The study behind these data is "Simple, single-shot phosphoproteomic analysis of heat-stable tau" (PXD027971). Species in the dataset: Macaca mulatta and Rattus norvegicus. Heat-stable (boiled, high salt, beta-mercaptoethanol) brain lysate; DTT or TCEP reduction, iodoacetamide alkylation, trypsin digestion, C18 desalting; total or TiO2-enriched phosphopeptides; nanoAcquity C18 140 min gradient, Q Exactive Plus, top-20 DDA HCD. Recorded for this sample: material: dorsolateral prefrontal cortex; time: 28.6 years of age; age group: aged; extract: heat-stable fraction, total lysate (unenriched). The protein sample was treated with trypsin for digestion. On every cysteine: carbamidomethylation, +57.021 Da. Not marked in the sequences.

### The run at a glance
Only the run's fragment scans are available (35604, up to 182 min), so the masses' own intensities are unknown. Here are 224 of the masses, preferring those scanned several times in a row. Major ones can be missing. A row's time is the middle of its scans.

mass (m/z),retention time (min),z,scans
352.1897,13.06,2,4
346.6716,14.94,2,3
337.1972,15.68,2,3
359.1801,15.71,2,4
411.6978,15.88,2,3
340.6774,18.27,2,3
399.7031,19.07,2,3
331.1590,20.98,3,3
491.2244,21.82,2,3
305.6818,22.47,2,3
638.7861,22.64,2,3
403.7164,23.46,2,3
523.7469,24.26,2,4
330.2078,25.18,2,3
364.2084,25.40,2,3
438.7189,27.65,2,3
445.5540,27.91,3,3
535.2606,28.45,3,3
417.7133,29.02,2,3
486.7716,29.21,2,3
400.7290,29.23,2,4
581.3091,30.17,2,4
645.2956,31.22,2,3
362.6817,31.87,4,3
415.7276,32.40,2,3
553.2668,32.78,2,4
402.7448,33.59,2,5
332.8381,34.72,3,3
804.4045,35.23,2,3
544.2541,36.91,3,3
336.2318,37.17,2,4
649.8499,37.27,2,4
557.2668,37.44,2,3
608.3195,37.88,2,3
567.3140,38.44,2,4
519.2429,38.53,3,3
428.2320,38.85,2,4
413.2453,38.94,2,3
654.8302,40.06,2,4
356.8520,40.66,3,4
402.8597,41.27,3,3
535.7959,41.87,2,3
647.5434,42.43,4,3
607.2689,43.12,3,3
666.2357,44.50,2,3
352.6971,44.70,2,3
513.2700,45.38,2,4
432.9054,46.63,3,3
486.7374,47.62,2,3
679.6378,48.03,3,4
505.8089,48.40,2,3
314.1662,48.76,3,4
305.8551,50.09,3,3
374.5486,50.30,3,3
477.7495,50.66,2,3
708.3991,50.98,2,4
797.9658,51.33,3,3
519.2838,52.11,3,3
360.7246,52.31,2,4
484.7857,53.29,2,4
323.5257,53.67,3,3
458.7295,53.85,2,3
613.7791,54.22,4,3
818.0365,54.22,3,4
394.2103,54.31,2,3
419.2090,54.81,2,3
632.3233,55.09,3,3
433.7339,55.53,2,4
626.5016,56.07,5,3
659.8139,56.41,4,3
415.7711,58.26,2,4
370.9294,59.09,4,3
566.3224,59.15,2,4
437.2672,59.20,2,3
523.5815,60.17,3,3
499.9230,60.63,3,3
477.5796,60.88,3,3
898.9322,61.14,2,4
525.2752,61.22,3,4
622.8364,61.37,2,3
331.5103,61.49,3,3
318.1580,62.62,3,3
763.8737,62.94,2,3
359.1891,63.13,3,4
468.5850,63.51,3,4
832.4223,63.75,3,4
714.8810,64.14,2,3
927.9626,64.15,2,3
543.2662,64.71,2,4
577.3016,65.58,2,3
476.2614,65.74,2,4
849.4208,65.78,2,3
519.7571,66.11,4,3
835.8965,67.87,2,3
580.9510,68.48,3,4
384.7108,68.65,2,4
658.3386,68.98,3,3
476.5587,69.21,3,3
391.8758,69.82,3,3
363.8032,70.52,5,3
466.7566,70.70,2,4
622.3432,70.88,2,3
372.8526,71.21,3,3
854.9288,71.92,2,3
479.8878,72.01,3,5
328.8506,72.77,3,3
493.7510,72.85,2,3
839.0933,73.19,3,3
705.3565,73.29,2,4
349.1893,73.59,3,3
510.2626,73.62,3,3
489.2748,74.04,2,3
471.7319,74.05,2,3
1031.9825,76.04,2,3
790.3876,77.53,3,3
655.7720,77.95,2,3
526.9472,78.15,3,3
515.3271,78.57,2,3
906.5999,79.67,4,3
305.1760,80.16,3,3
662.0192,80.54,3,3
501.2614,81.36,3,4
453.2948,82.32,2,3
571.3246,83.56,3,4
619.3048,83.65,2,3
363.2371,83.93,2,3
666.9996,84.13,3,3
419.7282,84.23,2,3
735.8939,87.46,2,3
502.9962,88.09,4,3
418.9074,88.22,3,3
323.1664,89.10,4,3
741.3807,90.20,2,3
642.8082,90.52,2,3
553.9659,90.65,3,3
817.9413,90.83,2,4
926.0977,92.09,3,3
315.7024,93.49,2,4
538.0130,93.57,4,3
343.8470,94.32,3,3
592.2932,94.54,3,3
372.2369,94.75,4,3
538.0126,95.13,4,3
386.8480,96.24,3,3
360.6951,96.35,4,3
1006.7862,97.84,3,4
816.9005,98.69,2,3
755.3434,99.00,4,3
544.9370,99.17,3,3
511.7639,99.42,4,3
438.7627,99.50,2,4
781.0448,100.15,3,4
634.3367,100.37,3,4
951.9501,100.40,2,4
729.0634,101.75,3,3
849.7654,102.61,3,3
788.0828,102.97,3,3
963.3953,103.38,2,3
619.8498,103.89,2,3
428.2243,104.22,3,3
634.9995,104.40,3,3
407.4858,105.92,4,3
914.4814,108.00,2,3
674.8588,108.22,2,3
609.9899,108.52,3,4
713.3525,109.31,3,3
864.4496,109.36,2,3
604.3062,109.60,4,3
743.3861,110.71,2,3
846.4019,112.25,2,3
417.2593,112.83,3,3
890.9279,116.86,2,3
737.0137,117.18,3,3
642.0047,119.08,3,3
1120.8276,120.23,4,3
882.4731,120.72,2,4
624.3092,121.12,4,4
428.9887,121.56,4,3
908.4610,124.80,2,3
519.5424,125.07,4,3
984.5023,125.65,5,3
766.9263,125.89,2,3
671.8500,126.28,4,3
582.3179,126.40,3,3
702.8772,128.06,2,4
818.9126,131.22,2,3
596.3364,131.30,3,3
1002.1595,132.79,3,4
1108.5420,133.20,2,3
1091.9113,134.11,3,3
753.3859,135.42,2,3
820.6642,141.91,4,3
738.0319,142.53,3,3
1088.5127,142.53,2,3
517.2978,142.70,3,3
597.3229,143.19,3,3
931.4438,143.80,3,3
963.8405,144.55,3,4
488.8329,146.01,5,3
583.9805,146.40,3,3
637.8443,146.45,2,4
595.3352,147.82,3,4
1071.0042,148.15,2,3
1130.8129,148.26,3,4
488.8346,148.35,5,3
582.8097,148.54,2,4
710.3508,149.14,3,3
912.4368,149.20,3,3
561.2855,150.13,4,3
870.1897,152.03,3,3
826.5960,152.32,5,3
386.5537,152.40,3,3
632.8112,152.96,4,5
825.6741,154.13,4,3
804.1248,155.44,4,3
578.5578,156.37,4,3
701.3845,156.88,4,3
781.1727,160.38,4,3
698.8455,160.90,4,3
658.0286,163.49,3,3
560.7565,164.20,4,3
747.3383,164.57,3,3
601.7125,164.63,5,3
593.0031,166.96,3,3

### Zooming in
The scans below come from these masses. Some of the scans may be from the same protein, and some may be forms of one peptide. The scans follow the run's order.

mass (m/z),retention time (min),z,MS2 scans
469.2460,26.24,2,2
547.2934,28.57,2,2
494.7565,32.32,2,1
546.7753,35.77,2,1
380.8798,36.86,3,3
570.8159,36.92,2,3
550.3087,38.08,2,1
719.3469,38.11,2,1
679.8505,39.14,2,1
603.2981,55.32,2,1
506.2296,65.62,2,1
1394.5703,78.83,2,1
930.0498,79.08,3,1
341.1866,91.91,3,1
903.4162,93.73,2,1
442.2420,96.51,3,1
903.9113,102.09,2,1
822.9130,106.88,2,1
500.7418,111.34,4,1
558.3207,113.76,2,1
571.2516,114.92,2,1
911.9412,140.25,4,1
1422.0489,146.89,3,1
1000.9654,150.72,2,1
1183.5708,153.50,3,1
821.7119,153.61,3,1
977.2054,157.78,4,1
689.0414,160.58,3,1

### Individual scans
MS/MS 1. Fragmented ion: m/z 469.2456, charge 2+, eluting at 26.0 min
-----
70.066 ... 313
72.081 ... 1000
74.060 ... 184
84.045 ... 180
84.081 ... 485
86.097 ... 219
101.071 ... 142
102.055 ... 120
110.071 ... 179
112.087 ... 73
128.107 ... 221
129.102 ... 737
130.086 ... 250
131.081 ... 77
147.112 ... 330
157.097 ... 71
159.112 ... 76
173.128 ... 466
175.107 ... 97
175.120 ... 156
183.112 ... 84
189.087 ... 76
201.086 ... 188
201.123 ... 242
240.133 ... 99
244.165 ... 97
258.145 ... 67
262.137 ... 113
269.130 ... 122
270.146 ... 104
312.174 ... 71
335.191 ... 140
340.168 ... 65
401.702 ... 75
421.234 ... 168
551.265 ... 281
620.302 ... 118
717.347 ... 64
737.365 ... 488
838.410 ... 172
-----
Suggested sequence: VTSVSESTK (0.99)
From: Signal regulatory protein alpha (SIRPA, A0A5F7ZTA6)
Assigned peaks:
* 72.081 = V immonium
* 74.060 = T immonium
* 84.045 = E-H2O immonium
* 84.081 = K-NH3 immonium
* 102.055 = E immonium
* 129.102 = y1-H2O
* 130.086 = y1-NH3
* 147.112 = y1
* 173.128 = a2
* 183.112 = b2-H2O
* 189.087 = int. TS
* 201.123 = b2
* 270.146 = b3-H2O
* 335.191 = y3
* 551.265 = y5
* 737.365 = y7
* 838.410 = y8

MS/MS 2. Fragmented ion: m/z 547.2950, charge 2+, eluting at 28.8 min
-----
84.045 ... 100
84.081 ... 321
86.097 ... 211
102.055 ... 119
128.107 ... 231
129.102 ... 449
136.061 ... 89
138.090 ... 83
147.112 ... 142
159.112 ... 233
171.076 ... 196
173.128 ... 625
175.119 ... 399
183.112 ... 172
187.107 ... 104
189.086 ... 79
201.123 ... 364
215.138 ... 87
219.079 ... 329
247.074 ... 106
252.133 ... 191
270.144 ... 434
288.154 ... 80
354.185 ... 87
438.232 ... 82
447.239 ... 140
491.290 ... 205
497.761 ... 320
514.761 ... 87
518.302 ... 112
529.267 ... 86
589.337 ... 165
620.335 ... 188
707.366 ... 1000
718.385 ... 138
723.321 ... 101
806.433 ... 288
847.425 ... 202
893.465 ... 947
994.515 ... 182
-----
Compared with scan 1, the neutral mass is about 156.10 Da heavier. Shared peaks include scan 1's b2. Moved by the same mass: scan 1's y3 to 491.290 (y4 here), y5 to 707.366 (y6 here), y7 to 893.465 (y8 here), y8 to 994.515 (y9 here).
Suggested sequence: VTSVSESTKR (0.99)
From: Signal regulatory protein alpha (SIRPA, A0A5F7ZTA6)
Assigned peaks:
* 84.045 = E-H2O immonium
* 84.081 = K-NH3 immonium
* 102.055 = E immonium
* 159.112 = int. SV-CO
* 171.076 = int. TS-H2O
* 173.128 = a2
* 175.119 = y1
* 183.112 = b2-H2O
* 187.107 = int. SV
* 189.086 = int. TS
* 201.123 = b2
* 270.144 = b3-H2O
* 288.154 = b3
* 354.185 = y6^2+
* 438.232 = y8-H2O^2+
* 447.239 = y8^2+
* 491.290 = y4
* 497.761 = y9^2+
* 620.335 = y5
* 707.366 = y6
* 806.433 = y7
* 893.465 = y8
* 994.515 = y9

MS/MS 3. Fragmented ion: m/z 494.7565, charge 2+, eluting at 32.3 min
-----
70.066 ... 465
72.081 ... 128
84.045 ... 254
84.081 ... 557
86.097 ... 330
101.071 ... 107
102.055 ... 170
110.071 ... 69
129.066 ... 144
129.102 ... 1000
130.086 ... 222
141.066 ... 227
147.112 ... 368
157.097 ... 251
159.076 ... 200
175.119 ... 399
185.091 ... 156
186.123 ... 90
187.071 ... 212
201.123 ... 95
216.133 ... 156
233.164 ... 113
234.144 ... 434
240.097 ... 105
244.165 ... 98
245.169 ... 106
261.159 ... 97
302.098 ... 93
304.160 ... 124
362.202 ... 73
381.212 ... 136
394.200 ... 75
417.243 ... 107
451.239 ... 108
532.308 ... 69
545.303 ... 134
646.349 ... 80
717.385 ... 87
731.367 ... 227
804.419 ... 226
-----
Suggested sequence: SPSANGLSQK (0.98)
From: Receptor-type tyrosine-protein phosphatase zeta (PTPRZ1, F7DJJ9)
Assigned peaks:
* 70.066 = P immonium
* 84.045 = Q-NH3 immonium
* 84.081 = K-NH3 immonium
* 86.097 = L/I immonium
* 101.071 = Q immonium
* 129.102 = y1-H2O
* 130.086 = y1-NH3
* 147.112 = y1
* 157.097 = a2
* 185.091 = b2
* 362.202 = y3
* 394.200 = y8-NH3^2+
* 451.239 = y9^2+
* 532.308 = y5
* 646.349 = y6
* 717.385 = y7
* 804.419 = y8

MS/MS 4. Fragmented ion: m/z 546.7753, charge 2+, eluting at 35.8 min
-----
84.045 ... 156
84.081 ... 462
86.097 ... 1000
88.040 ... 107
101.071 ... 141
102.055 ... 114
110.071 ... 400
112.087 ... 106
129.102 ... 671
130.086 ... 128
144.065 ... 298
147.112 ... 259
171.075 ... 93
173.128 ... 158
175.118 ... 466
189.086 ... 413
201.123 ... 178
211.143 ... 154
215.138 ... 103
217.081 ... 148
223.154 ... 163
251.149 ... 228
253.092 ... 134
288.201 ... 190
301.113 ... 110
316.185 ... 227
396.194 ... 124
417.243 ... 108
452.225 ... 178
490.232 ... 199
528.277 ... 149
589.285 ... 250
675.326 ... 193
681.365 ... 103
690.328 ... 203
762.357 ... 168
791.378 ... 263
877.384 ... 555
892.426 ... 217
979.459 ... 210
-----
Suggested sequence: ISTTTHYNR (0.99)
From: Receptor-type tyrosine-protein phosphatase zeta (PTPRZ1, F7DJJ9)
Assigned peaks:
* 86.097 = L/I immonium
* 110.071 = H immonium
* 112.087 = R-NH3 immonium
* 171.075 = int. ST-H2O
* 173.128 = a2
* 175.118 = y1
* 189.086 = int. ST
* 201.123 = b2
* 396.194 = y6^2+
* 452.225 = y3
* 490.232 = y8^2+
* 589.285 = y4
* 690.328 = y5
* 791.378 = y6
* 892.426 = y7
* 979.459 = y8

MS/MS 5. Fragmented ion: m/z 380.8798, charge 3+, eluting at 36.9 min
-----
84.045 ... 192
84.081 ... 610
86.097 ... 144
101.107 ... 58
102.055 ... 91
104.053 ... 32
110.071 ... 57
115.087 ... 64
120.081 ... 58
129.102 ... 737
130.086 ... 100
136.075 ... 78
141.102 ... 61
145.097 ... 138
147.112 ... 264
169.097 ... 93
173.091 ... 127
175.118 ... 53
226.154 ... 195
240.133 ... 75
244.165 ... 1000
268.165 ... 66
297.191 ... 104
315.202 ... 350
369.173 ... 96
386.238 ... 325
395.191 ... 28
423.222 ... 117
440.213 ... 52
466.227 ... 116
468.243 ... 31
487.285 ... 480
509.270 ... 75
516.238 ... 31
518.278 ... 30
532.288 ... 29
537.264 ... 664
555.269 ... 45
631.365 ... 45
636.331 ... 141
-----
Suggested sequence: EEKPAVTAAPK (0.99)
From: Alpha-crystallin B chain (CRYAB, F7H3G0)
Assigned peaks:
* 84.045 = E-H2O immonium
* 84.081 = K-NH3 immonium
* 101.107 = K immonium
* 102.055 = a1
* 129.102 = y1-H2O
* 130.086 = y1-NH3
* 141.102 = int. PA-CO
* 145.097 = int. TA-CO
* 147.112 = y1
* 169.097 = int. PA
* 173.091 = int. TA
* 226.154 = y2-H2O
* 240.133 = int. AAP
* 244.165 = y2
* 268.165 = int. PAV
* 297.191 = y3-H2O
* 315.202 = y3
* 369.173 = b3-H2O
* 386.238 = y4
* 466.227 = b4-H2O
* 487.285 = y5
* 537.264 = b5-H2O
* 636.331 = b6-H2O

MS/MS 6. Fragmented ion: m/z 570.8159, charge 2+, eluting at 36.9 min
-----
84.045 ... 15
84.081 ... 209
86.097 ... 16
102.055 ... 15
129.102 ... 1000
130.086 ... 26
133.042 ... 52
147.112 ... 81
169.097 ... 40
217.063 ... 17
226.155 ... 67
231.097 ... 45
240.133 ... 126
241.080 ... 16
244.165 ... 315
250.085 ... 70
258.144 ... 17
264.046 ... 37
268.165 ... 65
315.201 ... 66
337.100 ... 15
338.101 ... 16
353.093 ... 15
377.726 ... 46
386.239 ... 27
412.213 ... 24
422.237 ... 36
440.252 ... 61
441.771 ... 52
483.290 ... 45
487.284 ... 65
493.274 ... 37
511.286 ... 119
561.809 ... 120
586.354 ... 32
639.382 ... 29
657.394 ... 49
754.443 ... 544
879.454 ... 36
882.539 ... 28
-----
Same neutral mass as scan 5, at another charge and at about the same time. The peaks in common include scan 5's y1, y2, y3, y4 and y5.
Suggested sequence: EEKPAVTAAPK (0.99)
From: Alpha-crystallin B chain (CRYAB, F7H3G0)
Assigned peaks:
* 84.045 = E-H2O immonium
* 84.081 = K-NH3 immonium
* 102.055 = a1
* 129.102 = y1-H2O
* 130.086 = y1-NH3
* 147.112 = y1
* 169.097 = int. PA
* 226.155 = y2-H2O
* 231.097 = a2
* 240.133 = int. AAP
* 241.080 = b2-H2O
* 244.165 = y2
* 258.144 = int. EK
* 268.165 = int. PAV
* 315.201 = y3
* 377.726 = y8^2+
* 386.239 = y4
* 440.252 = int. PAVTA
* 441.771 = y9^2+
* 487.284 = y5
* 511.286 = int. PAVTAA
* 561.809 = precursor-H2O^2+
* 586.354 = y6
* 639.382 = y7-H2O
* 657.394 = y7
* 754.443 = y8
* 879.454 = b9-H2O
* 882.539 = y9

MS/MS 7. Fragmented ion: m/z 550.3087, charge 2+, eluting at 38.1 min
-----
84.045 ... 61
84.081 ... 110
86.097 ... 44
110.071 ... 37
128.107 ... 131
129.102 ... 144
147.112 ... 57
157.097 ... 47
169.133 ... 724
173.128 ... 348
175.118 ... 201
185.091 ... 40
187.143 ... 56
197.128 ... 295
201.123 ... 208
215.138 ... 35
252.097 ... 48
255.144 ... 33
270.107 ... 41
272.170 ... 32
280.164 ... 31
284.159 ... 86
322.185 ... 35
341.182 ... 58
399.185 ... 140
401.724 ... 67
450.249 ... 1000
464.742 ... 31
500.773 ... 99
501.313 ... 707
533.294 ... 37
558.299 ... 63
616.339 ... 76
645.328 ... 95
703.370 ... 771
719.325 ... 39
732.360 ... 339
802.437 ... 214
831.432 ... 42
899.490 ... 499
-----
Suggested sequence: VTPVSDPTKR (0.99)
From: a variant or close relative of Signal regulatory protein alpha (SIRPA, A0A5F7ZTA6)
Assigned peaks:
* 84.081 = K-NH3 immonium
* 169.133 = int. PV-CO
* 173.128 = a2
* 175.118 = y1
* 197.128 = int. PV
* 201.123 = b2
* 280.164 = b3-H2O
* 284.159 = int. PVS
* 399.185 = int. PVSD
* 401.724 = y7^2+
* 450.249 = y8^2+
* 500.773 = y9^2+
* 501.313 = y4
* 616.339 = y5
* 703.370 = y6
* 802.437 = y7
* 899.490 = y8

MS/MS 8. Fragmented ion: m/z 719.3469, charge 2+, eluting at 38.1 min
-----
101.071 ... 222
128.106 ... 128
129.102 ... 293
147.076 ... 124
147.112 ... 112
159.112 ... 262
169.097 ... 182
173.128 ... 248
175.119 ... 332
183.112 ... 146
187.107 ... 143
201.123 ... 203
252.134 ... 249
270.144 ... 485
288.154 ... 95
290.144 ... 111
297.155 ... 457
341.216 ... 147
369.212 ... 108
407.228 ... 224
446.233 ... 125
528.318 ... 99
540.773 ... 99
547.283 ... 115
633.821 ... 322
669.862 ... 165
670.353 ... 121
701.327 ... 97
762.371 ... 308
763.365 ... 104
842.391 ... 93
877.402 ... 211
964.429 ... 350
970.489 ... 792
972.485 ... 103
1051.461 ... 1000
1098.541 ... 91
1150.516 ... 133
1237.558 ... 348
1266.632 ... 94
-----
Suggested sequence: VTSVSSDSQTGVDR (0.99)
From: Receptor-type tyrosine-protein phosphatase zeta (PTPRZ1, F7DJJ9)
Assigned peaks:
* 101.071 = Q immonium
* 159.112 = int. SV-CO
* 169.097 = int. SV-H2O
* 173.128 = a2
* 175.119 = y1
* 183.112 = b2-H2O
* 187.107 = int. SV
* 201.123 = b2
* 270.144 = b3-H2O
* 288.154 = b3
* 290.144 = y2
* 369.212 = b4-H2O
* 446.233 = y4
* 547.283 = y5
* 762.371 = y7
* 877.402 = y8
* 964.429 = y9
* 1051.461 = y10
* 1237.558 = y12

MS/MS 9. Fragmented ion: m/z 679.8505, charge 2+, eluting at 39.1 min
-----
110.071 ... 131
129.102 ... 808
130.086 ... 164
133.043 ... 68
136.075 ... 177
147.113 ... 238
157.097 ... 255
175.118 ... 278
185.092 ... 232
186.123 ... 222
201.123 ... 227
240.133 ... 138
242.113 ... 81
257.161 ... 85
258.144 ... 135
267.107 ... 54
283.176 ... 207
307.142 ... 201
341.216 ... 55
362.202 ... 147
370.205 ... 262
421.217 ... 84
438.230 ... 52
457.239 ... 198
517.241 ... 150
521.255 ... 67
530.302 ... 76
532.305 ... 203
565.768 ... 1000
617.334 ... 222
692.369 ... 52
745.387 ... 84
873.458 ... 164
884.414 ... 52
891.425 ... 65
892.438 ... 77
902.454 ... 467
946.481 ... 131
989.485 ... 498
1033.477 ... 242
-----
Against scan 3, this peptide measures about 370.19 Da heavier. Recurring here: scan 3's b2, y1, y3 and y5.
Suggested sequence: SPGKSPSAN[Deamidated]GLSQK (0.95)
From: Receptor-type tyrosine-protein phosphatase zeta (PTPRZ1, F7DJJ9)
Assigned peaks:
* 129.102 = y1-H2O
* 130.086 = y1-NH3
* 147.113 = y1
* 157.097 = a2
* 185.092 = b2
* 242.113 = b3
* 257.161 = y2-H2O
* 258.144 = y2-NH3
* 283.176 = int. PGK
* 362.202 = y3
* 370.205 = b4
* 457.239 = b5
* 532.305 = y5
* 884.414 = b10
* 902.454 = y9
* 989.485 = y10

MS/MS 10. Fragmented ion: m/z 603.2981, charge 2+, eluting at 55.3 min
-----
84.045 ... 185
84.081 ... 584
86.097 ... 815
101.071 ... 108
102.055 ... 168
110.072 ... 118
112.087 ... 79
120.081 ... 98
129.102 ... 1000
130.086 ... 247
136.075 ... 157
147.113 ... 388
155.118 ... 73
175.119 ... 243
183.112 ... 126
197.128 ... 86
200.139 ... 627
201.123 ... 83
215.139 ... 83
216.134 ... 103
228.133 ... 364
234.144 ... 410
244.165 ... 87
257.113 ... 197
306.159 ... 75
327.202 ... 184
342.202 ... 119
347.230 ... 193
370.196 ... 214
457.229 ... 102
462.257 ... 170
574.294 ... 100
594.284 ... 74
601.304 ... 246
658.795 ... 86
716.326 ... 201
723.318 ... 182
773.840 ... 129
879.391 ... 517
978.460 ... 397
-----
Suggested sequence: NLVYDQSPNR (0.99)
From: NudE neurodevelopment protein 1 (NDE1, A0A5F8AE77)
Assigned peaks:
* 84.045 = Q-NH3 immonium
* 86.097 = L/I immonium
* 101.071 = Q immonium
* 112.087 = R-NH3 immonium
* 136.075 = Y immonium
* 175.119 = y1
* 200.139 = a2
* 228.133 = b2
* 327.202 = b3
* 601.304 = y5
* 716.326 = y6
* 879.391 = y7
* 978.460 = y8

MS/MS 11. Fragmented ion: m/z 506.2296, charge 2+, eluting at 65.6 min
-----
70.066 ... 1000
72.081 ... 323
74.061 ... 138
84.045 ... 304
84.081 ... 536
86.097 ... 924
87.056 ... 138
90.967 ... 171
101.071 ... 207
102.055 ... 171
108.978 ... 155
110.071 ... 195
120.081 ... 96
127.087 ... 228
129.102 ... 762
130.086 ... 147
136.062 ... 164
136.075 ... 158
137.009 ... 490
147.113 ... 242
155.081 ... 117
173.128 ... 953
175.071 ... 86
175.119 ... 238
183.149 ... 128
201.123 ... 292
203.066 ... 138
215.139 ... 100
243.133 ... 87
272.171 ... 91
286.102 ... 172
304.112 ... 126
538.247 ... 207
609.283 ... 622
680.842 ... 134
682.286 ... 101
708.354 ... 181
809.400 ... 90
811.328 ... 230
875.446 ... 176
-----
Suggested sequence: SDTVATMMR (0.90)
From: SH3 and multiple ankyrin repeat domains 2 (EGK_05888, G7NBN5)
Assigned peaks:
* 72.081 = V immonium
* 74.061 = T immonium
* 175.071 = a2
* 175.119 = y1
* 203.066 = b2
* 286.102 = b3-H2O
* 304.112 = b3
* 538.247 = y4
* 609.283 = y5
* 708.354 = y6
* 809.400 = y7

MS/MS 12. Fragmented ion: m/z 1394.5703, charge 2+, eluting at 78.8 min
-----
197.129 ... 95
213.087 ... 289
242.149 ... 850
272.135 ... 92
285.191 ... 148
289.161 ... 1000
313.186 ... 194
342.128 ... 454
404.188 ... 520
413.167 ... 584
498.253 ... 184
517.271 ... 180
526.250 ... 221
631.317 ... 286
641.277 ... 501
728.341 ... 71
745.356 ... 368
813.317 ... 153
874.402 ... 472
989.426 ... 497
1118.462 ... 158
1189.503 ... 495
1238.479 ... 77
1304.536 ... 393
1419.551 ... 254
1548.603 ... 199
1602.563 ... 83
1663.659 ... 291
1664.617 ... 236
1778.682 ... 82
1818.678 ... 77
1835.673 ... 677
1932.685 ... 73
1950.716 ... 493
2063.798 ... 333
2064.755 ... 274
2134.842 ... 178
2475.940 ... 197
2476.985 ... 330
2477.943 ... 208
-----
Suggested sequence: VAAAPDEALDGDDEDDAEDENNIDNR (0.99)
From: GON7 subunit of KEOPS complex (GON7, G7MZ17)
Assigned peaks:
* 213.087 = int. PD
* 242.149 = b3
* 272.135 = y2-NH3
* 285.191 = a4
* 289.161 = y2
* 313.186 = b4
* 342.128 = int. PDE
* 404.188 = y3
* 413.167 = int. APDE
* 517.271 = y4
* 526.250 = int. PDEAL
* 631.317 = y5
* 641.277 = int. PDEALD
* 728.341 = y6-NH3
* 745.356 = y6
* 874.402 = y7
* 989.426 = y8
* 1118.462 = y9
* 1189.503 = y10
* 1238.479 = y22^2+
* 1304.536 = y11
* 1419.551 = y12
* 1548.603 = y13
* 1835.673 = y16
* 1932.685 = y17-H2O
* 1950.716 = y17
* 2063.798 = y18
* 2134.842 = y19
* 2475.940 = y22

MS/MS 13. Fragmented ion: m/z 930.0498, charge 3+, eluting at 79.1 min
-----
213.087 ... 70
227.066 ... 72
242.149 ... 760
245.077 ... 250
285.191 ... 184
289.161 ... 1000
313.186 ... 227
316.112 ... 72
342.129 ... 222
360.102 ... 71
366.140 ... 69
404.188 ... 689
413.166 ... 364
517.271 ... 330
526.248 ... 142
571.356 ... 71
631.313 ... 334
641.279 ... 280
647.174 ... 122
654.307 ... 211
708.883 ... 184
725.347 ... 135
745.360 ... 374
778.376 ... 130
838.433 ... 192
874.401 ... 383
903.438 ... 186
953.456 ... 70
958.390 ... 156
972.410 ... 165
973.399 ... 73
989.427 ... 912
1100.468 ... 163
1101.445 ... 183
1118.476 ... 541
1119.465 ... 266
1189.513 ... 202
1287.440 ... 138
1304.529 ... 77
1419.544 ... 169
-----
Same neutral mass as scan 12, in a different charge state and at about the same time. The peaks in common include that scan's y5, y6, y7, y8, y9, y10, y11 and y12.
Suggested sequence: VAAAPDEALDGDDEDDAEDENNIDNR (0.99)
From: GON7 subunit of KEOPS complex (GON7, G7MZ17)
Assigned peaks:
* 213.087 = int. PD
* 227.066 = int. DE-H2O
* 242.149 = b3
* 245.077 = int. DE
* 285.191 = a4
* 289.161 = y2
* 313.186 = b4
* 316.112 = int. DEA
* 342.129 = int. PDE
* 360.102 = int. DDE
* 404.188 = y3
* 413.166 = int. APDE
* 517.271 = y4
* 526.248 = int. PDEAL
* 631.313 = y5
* 641.279 = int. PDEALD
* 654.307 = b7
* 725.347 = b8
* 745.360 = y6
* 838.433 = b9
* 874.401 = y7
* 953.456 = b10
* 972.410 = y8-NH3
* 989.427 = y8
* 1100.468 = y9-H2O
* 1101.445 = y9-NH3
* 1118.476 = y9
* 1189.513 = y10
* 1304.529 = y11
* 1419.544 = y12

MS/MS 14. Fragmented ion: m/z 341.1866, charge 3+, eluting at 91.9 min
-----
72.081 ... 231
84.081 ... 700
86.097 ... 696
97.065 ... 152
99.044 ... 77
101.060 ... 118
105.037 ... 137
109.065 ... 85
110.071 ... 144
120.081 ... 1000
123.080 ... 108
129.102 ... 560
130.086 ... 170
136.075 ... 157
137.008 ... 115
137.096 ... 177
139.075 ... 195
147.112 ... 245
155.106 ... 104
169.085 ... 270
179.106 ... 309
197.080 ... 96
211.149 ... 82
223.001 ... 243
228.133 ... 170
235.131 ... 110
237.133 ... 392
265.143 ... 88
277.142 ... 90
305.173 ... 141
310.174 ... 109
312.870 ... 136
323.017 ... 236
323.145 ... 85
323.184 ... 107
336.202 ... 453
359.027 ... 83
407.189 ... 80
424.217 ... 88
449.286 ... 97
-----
Suggested sequence: LKFQGWDK (0.60); or another sequence or form (0.40)
From: Receptor-type tyrosine-protein phosphatase zeta (PTPRZ1, F7DJJ9), if the peptide is right
Assigned peaks:
* 84.081 = K-NH3 immonium
* 86.097 = L/I immonium
* 120.081 = F immonium
* 129.102 = y1-H2O
* 130.086 = y1-NH3
* 147.112 = y1

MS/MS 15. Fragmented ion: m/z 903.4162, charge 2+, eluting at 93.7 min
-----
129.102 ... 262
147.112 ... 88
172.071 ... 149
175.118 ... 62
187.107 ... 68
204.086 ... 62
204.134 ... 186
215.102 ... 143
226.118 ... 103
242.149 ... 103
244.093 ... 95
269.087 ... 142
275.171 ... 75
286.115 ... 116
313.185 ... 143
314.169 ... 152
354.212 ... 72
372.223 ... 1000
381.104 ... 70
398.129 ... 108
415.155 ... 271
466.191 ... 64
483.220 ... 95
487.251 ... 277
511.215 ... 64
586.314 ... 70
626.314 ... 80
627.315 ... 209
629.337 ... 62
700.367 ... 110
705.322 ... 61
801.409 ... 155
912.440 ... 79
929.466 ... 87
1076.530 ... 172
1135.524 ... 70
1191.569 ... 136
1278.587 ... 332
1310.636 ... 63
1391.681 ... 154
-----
Suggested sequence: NGNELSDFQTNVDPAGK (0.99)
From: Signal regulatory protein alpha (SIRPA, A0A5F7ZTA6)
Assigned peaks:
* 129.102 = y1-H2O
* 147.112 = y1
* 172.071 = b2
* 187.107 = y2-NH3
* 204.134 = y2
* 215.102 = int. VD
* 226.118 = int. PAG
* 244.093 = int. NE
* 269.087 = b3-NH3
* 275.171 = y3
* 286.115 = b3
* 354.212 = y4-H2O
* 372.223 = y4
* 398.129 = b4-NH3
* 415.155 = b4
* 487.251 = y5
* 511.215 = b5-NH3
* 586.314 = y6
* 700.367 = y7
* 801.409 = y8
* 912.440 = y9-NH3
* 929.466 = y9
* 1076.530 = y10
* 1191.569 = y11
* 1278.587 = y12
* 1391.681 = y13

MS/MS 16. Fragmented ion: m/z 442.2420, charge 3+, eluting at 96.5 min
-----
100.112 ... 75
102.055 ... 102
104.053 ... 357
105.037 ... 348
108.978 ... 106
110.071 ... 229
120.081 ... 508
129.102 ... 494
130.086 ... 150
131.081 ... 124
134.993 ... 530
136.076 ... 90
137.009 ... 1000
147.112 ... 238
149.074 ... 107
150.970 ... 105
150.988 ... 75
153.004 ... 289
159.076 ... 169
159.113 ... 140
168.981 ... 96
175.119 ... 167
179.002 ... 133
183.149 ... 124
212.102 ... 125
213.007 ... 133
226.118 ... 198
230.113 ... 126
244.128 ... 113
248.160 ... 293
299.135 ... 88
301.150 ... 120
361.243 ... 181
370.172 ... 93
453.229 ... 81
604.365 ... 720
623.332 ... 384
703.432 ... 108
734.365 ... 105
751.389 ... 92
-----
Suggested sequence: ASAAFSSVGSVITK (0.99)
From: Tumor protein D52 (TPD52, A0A5F7ZU92)
Assigned peaks:
* 120.081 = F immonium
* 129.102 = y1-H2O
* 130.086 = y1-NH3
* 131.081 = a2
* 147.112 = y1
* 159.076 = b2
* 212.102 = b3-H2O
* 226.118 = int. SVG-H2O
* 230.113 = b3
* 244.128 = int. SVG
* 248.160 = y2
* 301.150 = b4
* 361.243 = y3
* 604.365 = y6
* 703.432 = y7

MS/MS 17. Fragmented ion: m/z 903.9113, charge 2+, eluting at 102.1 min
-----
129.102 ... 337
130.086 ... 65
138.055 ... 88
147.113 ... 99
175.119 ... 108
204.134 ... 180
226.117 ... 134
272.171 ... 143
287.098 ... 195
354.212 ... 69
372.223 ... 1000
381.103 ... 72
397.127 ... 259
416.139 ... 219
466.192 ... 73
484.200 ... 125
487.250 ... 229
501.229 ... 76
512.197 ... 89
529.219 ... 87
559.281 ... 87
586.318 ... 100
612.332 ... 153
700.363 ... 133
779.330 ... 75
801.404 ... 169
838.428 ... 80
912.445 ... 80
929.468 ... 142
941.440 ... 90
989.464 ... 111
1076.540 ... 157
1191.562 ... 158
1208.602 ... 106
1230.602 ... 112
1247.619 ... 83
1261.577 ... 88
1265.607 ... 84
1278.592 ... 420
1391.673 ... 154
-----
Compared with scan 15, this peptide measures about 0.99 Da heavier. Recurring here: scan 15's y6, y7, y8, y9, y10, y11, y12 and y13. Moved by the same mass: scan 15's b3 to 287.098, b4 to 416.139.
Suggested sequence: N[Deamidated]GNELSDFQTNVDPAGK (0.80); or NGN[Deamidated]ELSDFQTNVDPAGK (0.20)
From: Signal regulatory protein alpha (SIRPA, A0A5F7ZTA6)
Assigned peaks (first sequence):
* 129.102 = y1-H2O
* 130.086 = y1-NH3
* 147.113 = y1
* 204.134 = y2
* 226.117 = int. PAG
* 287.098 = b3
* 354.212 = y4-H2O
* 372.223 = y4
* 416.139 = b4
* 487.250 = y5
* 501.229 = a5
* 512.197 = b5-NH3
* 529.219 = b5
* 586.318 = y6
* 700.363 = y7
* 801.404 = y8
* 912.445 = y9-NH3
* 929.468 = y9
* 1076.540 = y10
* 1191.562 = y11
* 1261.577 = y12-NH3
* 1278.592 = y12
* 1391.673 = y13

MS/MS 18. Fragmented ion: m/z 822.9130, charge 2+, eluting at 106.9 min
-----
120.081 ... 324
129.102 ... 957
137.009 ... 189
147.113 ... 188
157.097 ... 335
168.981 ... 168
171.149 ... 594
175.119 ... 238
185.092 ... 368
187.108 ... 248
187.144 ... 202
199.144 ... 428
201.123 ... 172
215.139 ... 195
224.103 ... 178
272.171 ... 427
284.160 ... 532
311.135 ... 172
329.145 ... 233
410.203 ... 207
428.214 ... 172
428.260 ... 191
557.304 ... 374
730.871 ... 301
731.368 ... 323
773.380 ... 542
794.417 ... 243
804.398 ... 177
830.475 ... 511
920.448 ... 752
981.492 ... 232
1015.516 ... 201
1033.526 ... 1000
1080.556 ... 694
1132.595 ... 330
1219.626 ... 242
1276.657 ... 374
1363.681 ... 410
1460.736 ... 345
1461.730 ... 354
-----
Suggested sequence: no peptide assigned

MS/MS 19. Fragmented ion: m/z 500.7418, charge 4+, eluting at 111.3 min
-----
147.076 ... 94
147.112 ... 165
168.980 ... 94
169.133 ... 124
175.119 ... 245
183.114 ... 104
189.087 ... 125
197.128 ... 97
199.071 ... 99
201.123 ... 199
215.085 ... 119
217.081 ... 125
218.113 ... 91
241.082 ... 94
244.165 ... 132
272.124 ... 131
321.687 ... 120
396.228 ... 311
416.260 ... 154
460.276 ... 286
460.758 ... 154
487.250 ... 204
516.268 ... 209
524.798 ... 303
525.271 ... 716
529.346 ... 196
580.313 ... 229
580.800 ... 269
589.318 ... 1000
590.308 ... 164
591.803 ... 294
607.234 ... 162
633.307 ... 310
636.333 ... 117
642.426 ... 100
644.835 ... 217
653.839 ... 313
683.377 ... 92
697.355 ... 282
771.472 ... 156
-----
Suggested sequence: unidentified

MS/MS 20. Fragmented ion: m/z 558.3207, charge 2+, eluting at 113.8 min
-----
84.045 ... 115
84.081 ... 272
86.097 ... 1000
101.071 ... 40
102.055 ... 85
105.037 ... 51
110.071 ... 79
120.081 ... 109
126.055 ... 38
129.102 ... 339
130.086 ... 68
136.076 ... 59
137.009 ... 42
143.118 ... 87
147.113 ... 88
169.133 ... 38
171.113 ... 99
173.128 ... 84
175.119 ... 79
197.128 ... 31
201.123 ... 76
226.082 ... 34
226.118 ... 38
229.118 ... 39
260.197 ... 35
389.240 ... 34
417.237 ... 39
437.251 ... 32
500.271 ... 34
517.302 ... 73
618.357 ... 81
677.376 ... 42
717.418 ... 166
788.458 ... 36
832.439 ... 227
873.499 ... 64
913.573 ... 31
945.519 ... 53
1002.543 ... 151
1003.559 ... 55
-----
Suggested sequence: LGIN[Deamidated]SLQELK (0.99)
From: Tumor protein D52 (TPD52, A0A5F7ZU92)
Assigned peaks:
* 84.045 = E-H2O immonium
* 84.081 = K-NH3 immonium
* 86.097 = L/I immonium
* 101.071 = Q immonium
* 102.055 = E immonium
* 129.102 = y1-H2O
* 130.086 = y1-NH3
* 143.118 = a2
* 147.113 = y1
* 171.113 = b2
* 173.128 = int. SL-CO
* 201.123 = int. SL
* 229.118 = int. IN[Deamidated]
* 260.197 = y2
* 389.240 = y3
* 500.271 = y4-NH3
* 517.302 = y4
* 717.418 = y6
* 832.439 = y7
* 945.519 = y8
* 1002.543 = y9

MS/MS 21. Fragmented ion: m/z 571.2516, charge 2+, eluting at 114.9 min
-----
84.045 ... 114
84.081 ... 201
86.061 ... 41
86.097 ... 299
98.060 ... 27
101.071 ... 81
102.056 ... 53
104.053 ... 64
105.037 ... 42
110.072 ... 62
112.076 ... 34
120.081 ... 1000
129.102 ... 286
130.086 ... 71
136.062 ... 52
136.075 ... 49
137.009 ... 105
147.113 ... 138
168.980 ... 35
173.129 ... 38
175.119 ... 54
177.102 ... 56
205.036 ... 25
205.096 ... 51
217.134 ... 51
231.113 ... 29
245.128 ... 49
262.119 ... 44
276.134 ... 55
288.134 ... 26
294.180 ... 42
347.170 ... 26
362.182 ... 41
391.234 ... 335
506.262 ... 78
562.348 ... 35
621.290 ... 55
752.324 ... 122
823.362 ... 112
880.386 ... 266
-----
Suggested sequence: GGFGAMDDPFK (0.99)
From: Epidermal growth factor receptor substrate 15-like 1 (EPS15L1, F6SR49)
Assigned peaks:
* 84.081 = K-NH3 immonium
* 104.053 = M immonium
* 120.081 = F immonium
* 129.102 = y1-H2O
* 130.086 = y1-NH3
* 147.113 = y1
* 177.102 = int. GF-CO
* 205.096 = int. GF
* 217.134 = int. PF-CO
* 245.128 = int. PF
* 262.119 = b3
* 276.134 = int. FGA
* 294.180 = y2
* 391.234 = y3
* 506.262 = y4
* 621.290 = y5
* 752.324 = y6
* 823.362 = y7
* 880.386 = y8

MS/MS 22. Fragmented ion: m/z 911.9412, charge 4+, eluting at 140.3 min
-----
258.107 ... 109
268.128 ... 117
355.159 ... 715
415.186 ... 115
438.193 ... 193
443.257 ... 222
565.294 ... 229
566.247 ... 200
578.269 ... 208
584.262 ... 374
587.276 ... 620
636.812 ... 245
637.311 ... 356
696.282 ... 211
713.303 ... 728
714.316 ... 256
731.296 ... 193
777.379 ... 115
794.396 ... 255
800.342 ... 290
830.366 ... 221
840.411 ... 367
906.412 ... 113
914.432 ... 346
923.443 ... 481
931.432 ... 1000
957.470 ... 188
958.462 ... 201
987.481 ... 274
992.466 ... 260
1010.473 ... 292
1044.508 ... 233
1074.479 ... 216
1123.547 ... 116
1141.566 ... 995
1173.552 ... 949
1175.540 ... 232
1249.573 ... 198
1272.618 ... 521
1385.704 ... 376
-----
Suggested sequence: VGGTKPAGGDFGEVLNSAANASATTTEPLPEQTQESL (0.90)
From: Tumor protein D52 (TPD52, A0A5F7ZU92)
Assigned peaks:
* 258.107 = int. EQ
* 355.159 = int. PEQ
* 443.257 = b5
* 565.294 = int. PLPEQ
* 578.269 = b13-H2O^2+
* 584.262 = int. PEQTQ
* 587.276 = b13^2+
* 636.812 = b14^2+
* 637.311 = b14^2+ 13C
* 713.303 = int. PEQTQE
* 840.411 = b10
* 931.432 = y8
* 957.470 = b21^2+
* 987.481 = b11
* 992.466 = b22-NH3^2+
* 1044.508 = b12
* 1123.547 = y10-H2O
* 1141.566 = y10
* 1173.552 = b13
* 1272.618 = b14
* 1385.704 = b15

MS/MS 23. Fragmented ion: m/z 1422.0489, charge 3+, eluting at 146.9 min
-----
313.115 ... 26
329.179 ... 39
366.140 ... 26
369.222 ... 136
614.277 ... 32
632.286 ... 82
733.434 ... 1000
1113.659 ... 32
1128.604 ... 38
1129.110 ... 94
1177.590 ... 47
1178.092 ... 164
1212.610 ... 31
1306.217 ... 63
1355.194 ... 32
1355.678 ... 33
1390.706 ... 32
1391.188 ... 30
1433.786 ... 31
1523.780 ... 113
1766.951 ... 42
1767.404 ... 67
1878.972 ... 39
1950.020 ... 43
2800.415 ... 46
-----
Suggested sequence: unknown

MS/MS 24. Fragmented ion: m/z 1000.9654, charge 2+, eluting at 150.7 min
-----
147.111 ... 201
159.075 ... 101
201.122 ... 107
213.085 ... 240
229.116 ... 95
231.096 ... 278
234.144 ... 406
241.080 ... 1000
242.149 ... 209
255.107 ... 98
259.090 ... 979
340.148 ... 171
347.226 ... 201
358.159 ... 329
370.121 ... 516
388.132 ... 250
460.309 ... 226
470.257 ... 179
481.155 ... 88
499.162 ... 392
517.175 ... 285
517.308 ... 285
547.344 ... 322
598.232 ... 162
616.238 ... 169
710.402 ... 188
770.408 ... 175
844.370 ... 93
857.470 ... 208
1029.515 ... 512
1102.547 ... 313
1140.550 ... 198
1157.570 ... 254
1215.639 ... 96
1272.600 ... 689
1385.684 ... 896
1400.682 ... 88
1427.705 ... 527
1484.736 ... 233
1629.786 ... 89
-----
Suggested sequence: EEEEVLDQGDFYSLLSK (0.90)
From: Peptidyl-glycine alpha-amidating monooxygenase isoform a preproprotein (PAM, I0FS58)
Assigned peaks:
* 147.111 = y1
* 201.122 = int. SL
* 229.116 = int. EV
* 231.096 = a2
* 234.144 = y2
* 241.080 = b2-H2O
* 259.090 = b2
* 340.148 = int. EEV-H2O
* 347.226 = y3
* 358.159 = int. EEV
* 370.121 = b3-H2O
* 388.132 = b3
* 460.309 = y4
* 499.162 = b4-H2O
* 517.175 = b4
* 547.344 = y5
* 598.232 = b5-H2O
* 616.238 = b5
* 710.402 = y6
* 857.470 = y7
* 1029.515 = y9
* 1140.550 = y10-NH3
* 1157.570 = y10
* 1272.600 = y11
* 1385.684 = y12

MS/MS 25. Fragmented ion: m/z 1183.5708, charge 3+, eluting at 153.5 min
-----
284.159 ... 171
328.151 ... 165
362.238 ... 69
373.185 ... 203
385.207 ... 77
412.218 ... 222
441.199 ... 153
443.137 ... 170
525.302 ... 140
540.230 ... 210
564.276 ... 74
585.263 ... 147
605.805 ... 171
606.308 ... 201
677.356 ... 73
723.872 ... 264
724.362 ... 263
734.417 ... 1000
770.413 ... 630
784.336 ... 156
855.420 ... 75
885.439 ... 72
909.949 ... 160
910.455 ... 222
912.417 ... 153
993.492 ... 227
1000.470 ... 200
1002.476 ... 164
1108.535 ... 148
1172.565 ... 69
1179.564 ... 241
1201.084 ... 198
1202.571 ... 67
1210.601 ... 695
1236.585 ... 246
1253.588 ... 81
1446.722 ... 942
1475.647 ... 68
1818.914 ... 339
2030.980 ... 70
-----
Suggested sequence: STPVSQLGSADFPETPDPFQPLGADSGDPFQSKK selected as M+1 (0.90)
From: Epidermal growth factor receptor substrate 15-like 1 (EPS15L1, F6SR49)
Assigned peaks:
* 284.159 = int. PVS
* 328.151 = int. PET
* 362.238 = y3
* 373.185 = int. PFQ
* 385.207 = b4
* 412.218 = int. PVSQ
* 525.302 = int. PVSQL
* 540.230 = int. PETPD
* 585.263 = int. PDPFQ
* 723.872 = y14^2+
* 734.417 = y6
* 770.413 = b8
* 909.949 = y17^2+
* 910.455 = b10-H2O
* 993.492 = y9
* 1108.535 = y10
* 1172.565 = b12-H2O
* 1179.564 = y11
* 1236.585 = y12
* 1446.722 = y14
* 1818.914 = y17
* 2030.980 = y19

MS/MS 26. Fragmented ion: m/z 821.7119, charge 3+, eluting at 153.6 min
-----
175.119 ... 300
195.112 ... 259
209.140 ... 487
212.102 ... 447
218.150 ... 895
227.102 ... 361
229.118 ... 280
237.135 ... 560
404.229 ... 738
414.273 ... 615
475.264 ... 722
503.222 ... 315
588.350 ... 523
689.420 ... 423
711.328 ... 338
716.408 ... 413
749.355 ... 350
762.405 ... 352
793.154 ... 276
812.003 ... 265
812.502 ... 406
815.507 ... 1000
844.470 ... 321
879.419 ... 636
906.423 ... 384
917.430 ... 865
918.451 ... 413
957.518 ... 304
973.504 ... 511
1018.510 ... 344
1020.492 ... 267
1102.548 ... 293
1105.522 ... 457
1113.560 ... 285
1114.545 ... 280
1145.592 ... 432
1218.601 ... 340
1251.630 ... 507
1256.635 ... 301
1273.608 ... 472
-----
Suggested sequence: ASASGFADFTSFGNEEQQLAWAK selected as M+1 (0.90)
From: Epidermal growth factor receptor substrate 15-like 1 (EPS15L1, F6SR49)
Assigned peaks:
* 212.102 = b3-H2O
* 218.150 = y2
* 404.229 = y3
* 475.264 = y4
* 503.222 = b6-H2O
* 588.350 = y5
* 716.408 = y6
* 844.470 = y7
* 973.504 = y8
* 1102.548 = y9
* 1273.608 = y11

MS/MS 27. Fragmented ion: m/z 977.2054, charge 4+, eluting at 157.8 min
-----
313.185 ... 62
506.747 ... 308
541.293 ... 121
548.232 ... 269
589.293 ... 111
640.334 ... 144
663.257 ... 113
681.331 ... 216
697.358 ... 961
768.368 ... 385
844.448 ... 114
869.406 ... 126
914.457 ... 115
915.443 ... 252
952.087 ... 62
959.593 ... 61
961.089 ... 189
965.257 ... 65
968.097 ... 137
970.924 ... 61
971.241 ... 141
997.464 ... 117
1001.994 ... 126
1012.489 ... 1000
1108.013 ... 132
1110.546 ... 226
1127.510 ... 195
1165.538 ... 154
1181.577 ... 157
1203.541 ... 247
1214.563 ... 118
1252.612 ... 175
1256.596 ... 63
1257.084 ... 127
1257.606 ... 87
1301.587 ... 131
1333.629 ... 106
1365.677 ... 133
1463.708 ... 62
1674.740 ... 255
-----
Suggested sequence: NDPFTSDPFMKNPSLPSKLDPFESSDPFSSSSVSSK (0.90)
From: Epidermal growth factor receptor substrate 15-like 1 (EPS15L1, F6SR49)
Assigned peaks:
* 313.185 = int. PSK
* 506.747 = y10^2+
* 541.293 = int. PSKLD
* 548.232 = int. PFTSD
* 663.257 = int. PFESSD
* 681.331 = y7
* 768.368 = y8
* 915.443 = y9
* 1012.489 = y10
* 1108.013 = y21^2+
* 1127.510 = y11
* 1214.563 = y12
* 1256.596 = y24^2+
* 1301.587 = y13
* 1674.740 = y16
Likely interfering peptide: AALEGFLAALQGDPPQAER/2 at m/z 977.51, with b6 589.293, y6 697.358, b9 844.448, y8 869.406, y9 997.464, y10 1110.546, y11 1181.577, y12 1252.612

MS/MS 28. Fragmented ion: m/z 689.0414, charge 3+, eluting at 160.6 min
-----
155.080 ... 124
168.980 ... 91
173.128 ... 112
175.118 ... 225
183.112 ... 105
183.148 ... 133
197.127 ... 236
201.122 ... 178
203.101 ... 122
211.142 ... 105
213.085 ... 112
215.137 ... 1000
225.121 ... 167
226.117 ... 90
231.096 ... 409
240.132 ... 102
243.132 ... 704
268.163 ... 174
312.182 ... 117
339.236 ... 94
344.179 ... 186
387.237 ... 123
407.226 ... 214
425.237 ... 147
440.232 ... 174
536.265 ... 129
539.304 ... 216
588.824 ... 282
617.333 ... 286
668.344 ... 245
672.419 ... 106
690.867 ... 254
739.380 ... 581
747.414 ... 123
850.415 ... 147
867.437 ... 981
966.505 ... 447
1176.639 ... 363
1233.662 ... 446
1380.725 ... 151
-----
Suggested sequence: ELVTELFGPLVQAEVQHR (0.99)
From: GON7 subunit of KEOPS complex (GON7, G7MZ17)
Assigned peaks:
* 155.080 = int. GP
* 173.128 = int. VT-CO
* 175.118 = y1
* 183.112 = int. VT-H2O
* 183.148 = int. PL-CO
* 201.122 = int. VT
* 203.101 = int. TE-CO
* 211.142 = int. PL
* 213.085 = int. TE-H2O
* 215.137 = a2
* 225.121 = b2-H2O
* 231.096 = int. TE
* 243.132 = b2
* 268.163 = int. GPL
* 344.179 = int. TEL
* 425.237 = b4-H2O
* 440.232 = y3
* 539.304 = y4
* 588.824 = y10^2+
* 617.333 = y11^2+
* 668.344 = y5
* 690.867 = y12^2+
* 739.380 = y6
* 747.414 = y13^2+
* 850.415 = y7-NH3
* 867.437 = y7
* 966.505 = y8
* 1176.639 = y10
* 1233.662 = y11
* 1380.725 = y12

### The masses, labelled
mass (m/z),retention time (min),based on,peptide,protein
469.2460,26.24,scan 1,VTSVSESTK,SIRPA
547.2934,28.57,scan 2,VTSVSESTKR,SIRPA
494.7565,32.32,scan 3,SPSANGLSQK,PTPRZ1
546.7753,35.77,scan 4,ISTTTHYNR,PTPRZ1
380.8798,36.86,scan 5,EEKPAVTAAPK,CRYAB
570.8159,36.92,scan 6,EEKPAVTAAPK,CRYAB
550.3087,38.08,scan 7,VTPVSDPTKR,a variant or close relative of SIRPA
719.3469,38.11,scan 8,VTSVSSDSQTGVDR,PTPRZ1
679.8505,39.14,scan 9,SPGKSPSAN[Deamidated]GLSQK,PTPRZ1
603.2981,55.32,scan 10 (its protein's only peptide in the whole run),NLVYDQSPNR,NDE1 (rests on one peptide)
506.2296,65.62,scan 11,SDTVATMMR,SH3 and multiple ankyrin repeat domains 2 (G7NBN5)
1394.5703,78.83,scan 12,VAAAPDEALDGDDEDDAEDENNIDNR,GON7
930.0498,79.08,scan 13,VAAAPDEALDGDDEDDAEDENNIDNR,GON7
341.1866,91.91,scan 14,LKFQGWDK (uncertain),"PTPRZ1, if the peptide is right"
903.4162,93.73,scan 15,NGNELSDFQTNVDPAGK,SIRPA
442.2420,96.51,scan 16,ASAAFSSVGSVITK,TPD52
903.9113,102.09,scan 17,N[Deamidated]GNELSDFQTNVDPAGK (site uncertain),SIRPA
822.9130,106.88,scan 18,no label,-
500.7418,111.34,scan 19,no label,-
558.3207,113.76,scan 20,LGIN[Deamidated]SLQELK,TPD52
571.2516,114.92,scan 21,GGFGAMDDPFK,EPS15L1
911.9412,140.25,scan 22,VGGTKPAGGDFGEVLNSAANASATTTEPLPEQTQESL,TPD52
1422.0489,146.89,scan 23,no label,-
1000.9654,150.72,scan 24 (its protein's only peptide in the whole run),EEEEVLDQGDFYSLLSK,PAM (rests on one peptide)
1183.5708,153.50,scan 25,STPVSQLGSADFPETPDPFQPLGADSGDPFQSKK selected as M+1,EPS15L1
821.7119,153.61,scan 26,ASASGFADFTSFGNEEQQLAWAK selected as M+1,EPS15L1
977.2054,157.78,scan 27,NDPFTSDPFMKNPSLPSKLDPFESSDPFSSSSVSSK,EPS15L1
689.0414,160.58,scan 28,ELVTELFGPLVQAEVQHR,GON7

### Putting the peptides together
- Scans 1, 2, 7, 15 and 17: 4 peptides of Signal regulatory protein alpha (SIRPA, A0A5F7ZTA6) or of its close relatives.
- Scans 3, 4, 8 and 9: 4 peptides of Receptor-type tyrosine-protein phosphatase zeta (PTPRZ1, F7DJJ9). These scans cover residues 461-469 and 1491-1518 of its 2319 residues. Scan 14 may belong here too.
- Scans 12, 13 and 28: 2 peptides of GON7 subunit of KEOPS complex (GON7, G7MZ17). These scans cover residues 42-85 of its 100 residues.
- Scans 16, 20 and 22: 3 peptides of Tumor protein D52 (TPD52, A0A5F7ZU92). These scans cover residues 224-233, 263-276 and 324-360 of its 360 residues.
- Scans 21, 25, 26 and 27: 4 peptides of Epidermal growth factor receptor substrate 15-like 1 (EPS15L1, F6SR49). These scans cover residues 592-602, 684-719, 812-845 and 868-890 of its 926 residues.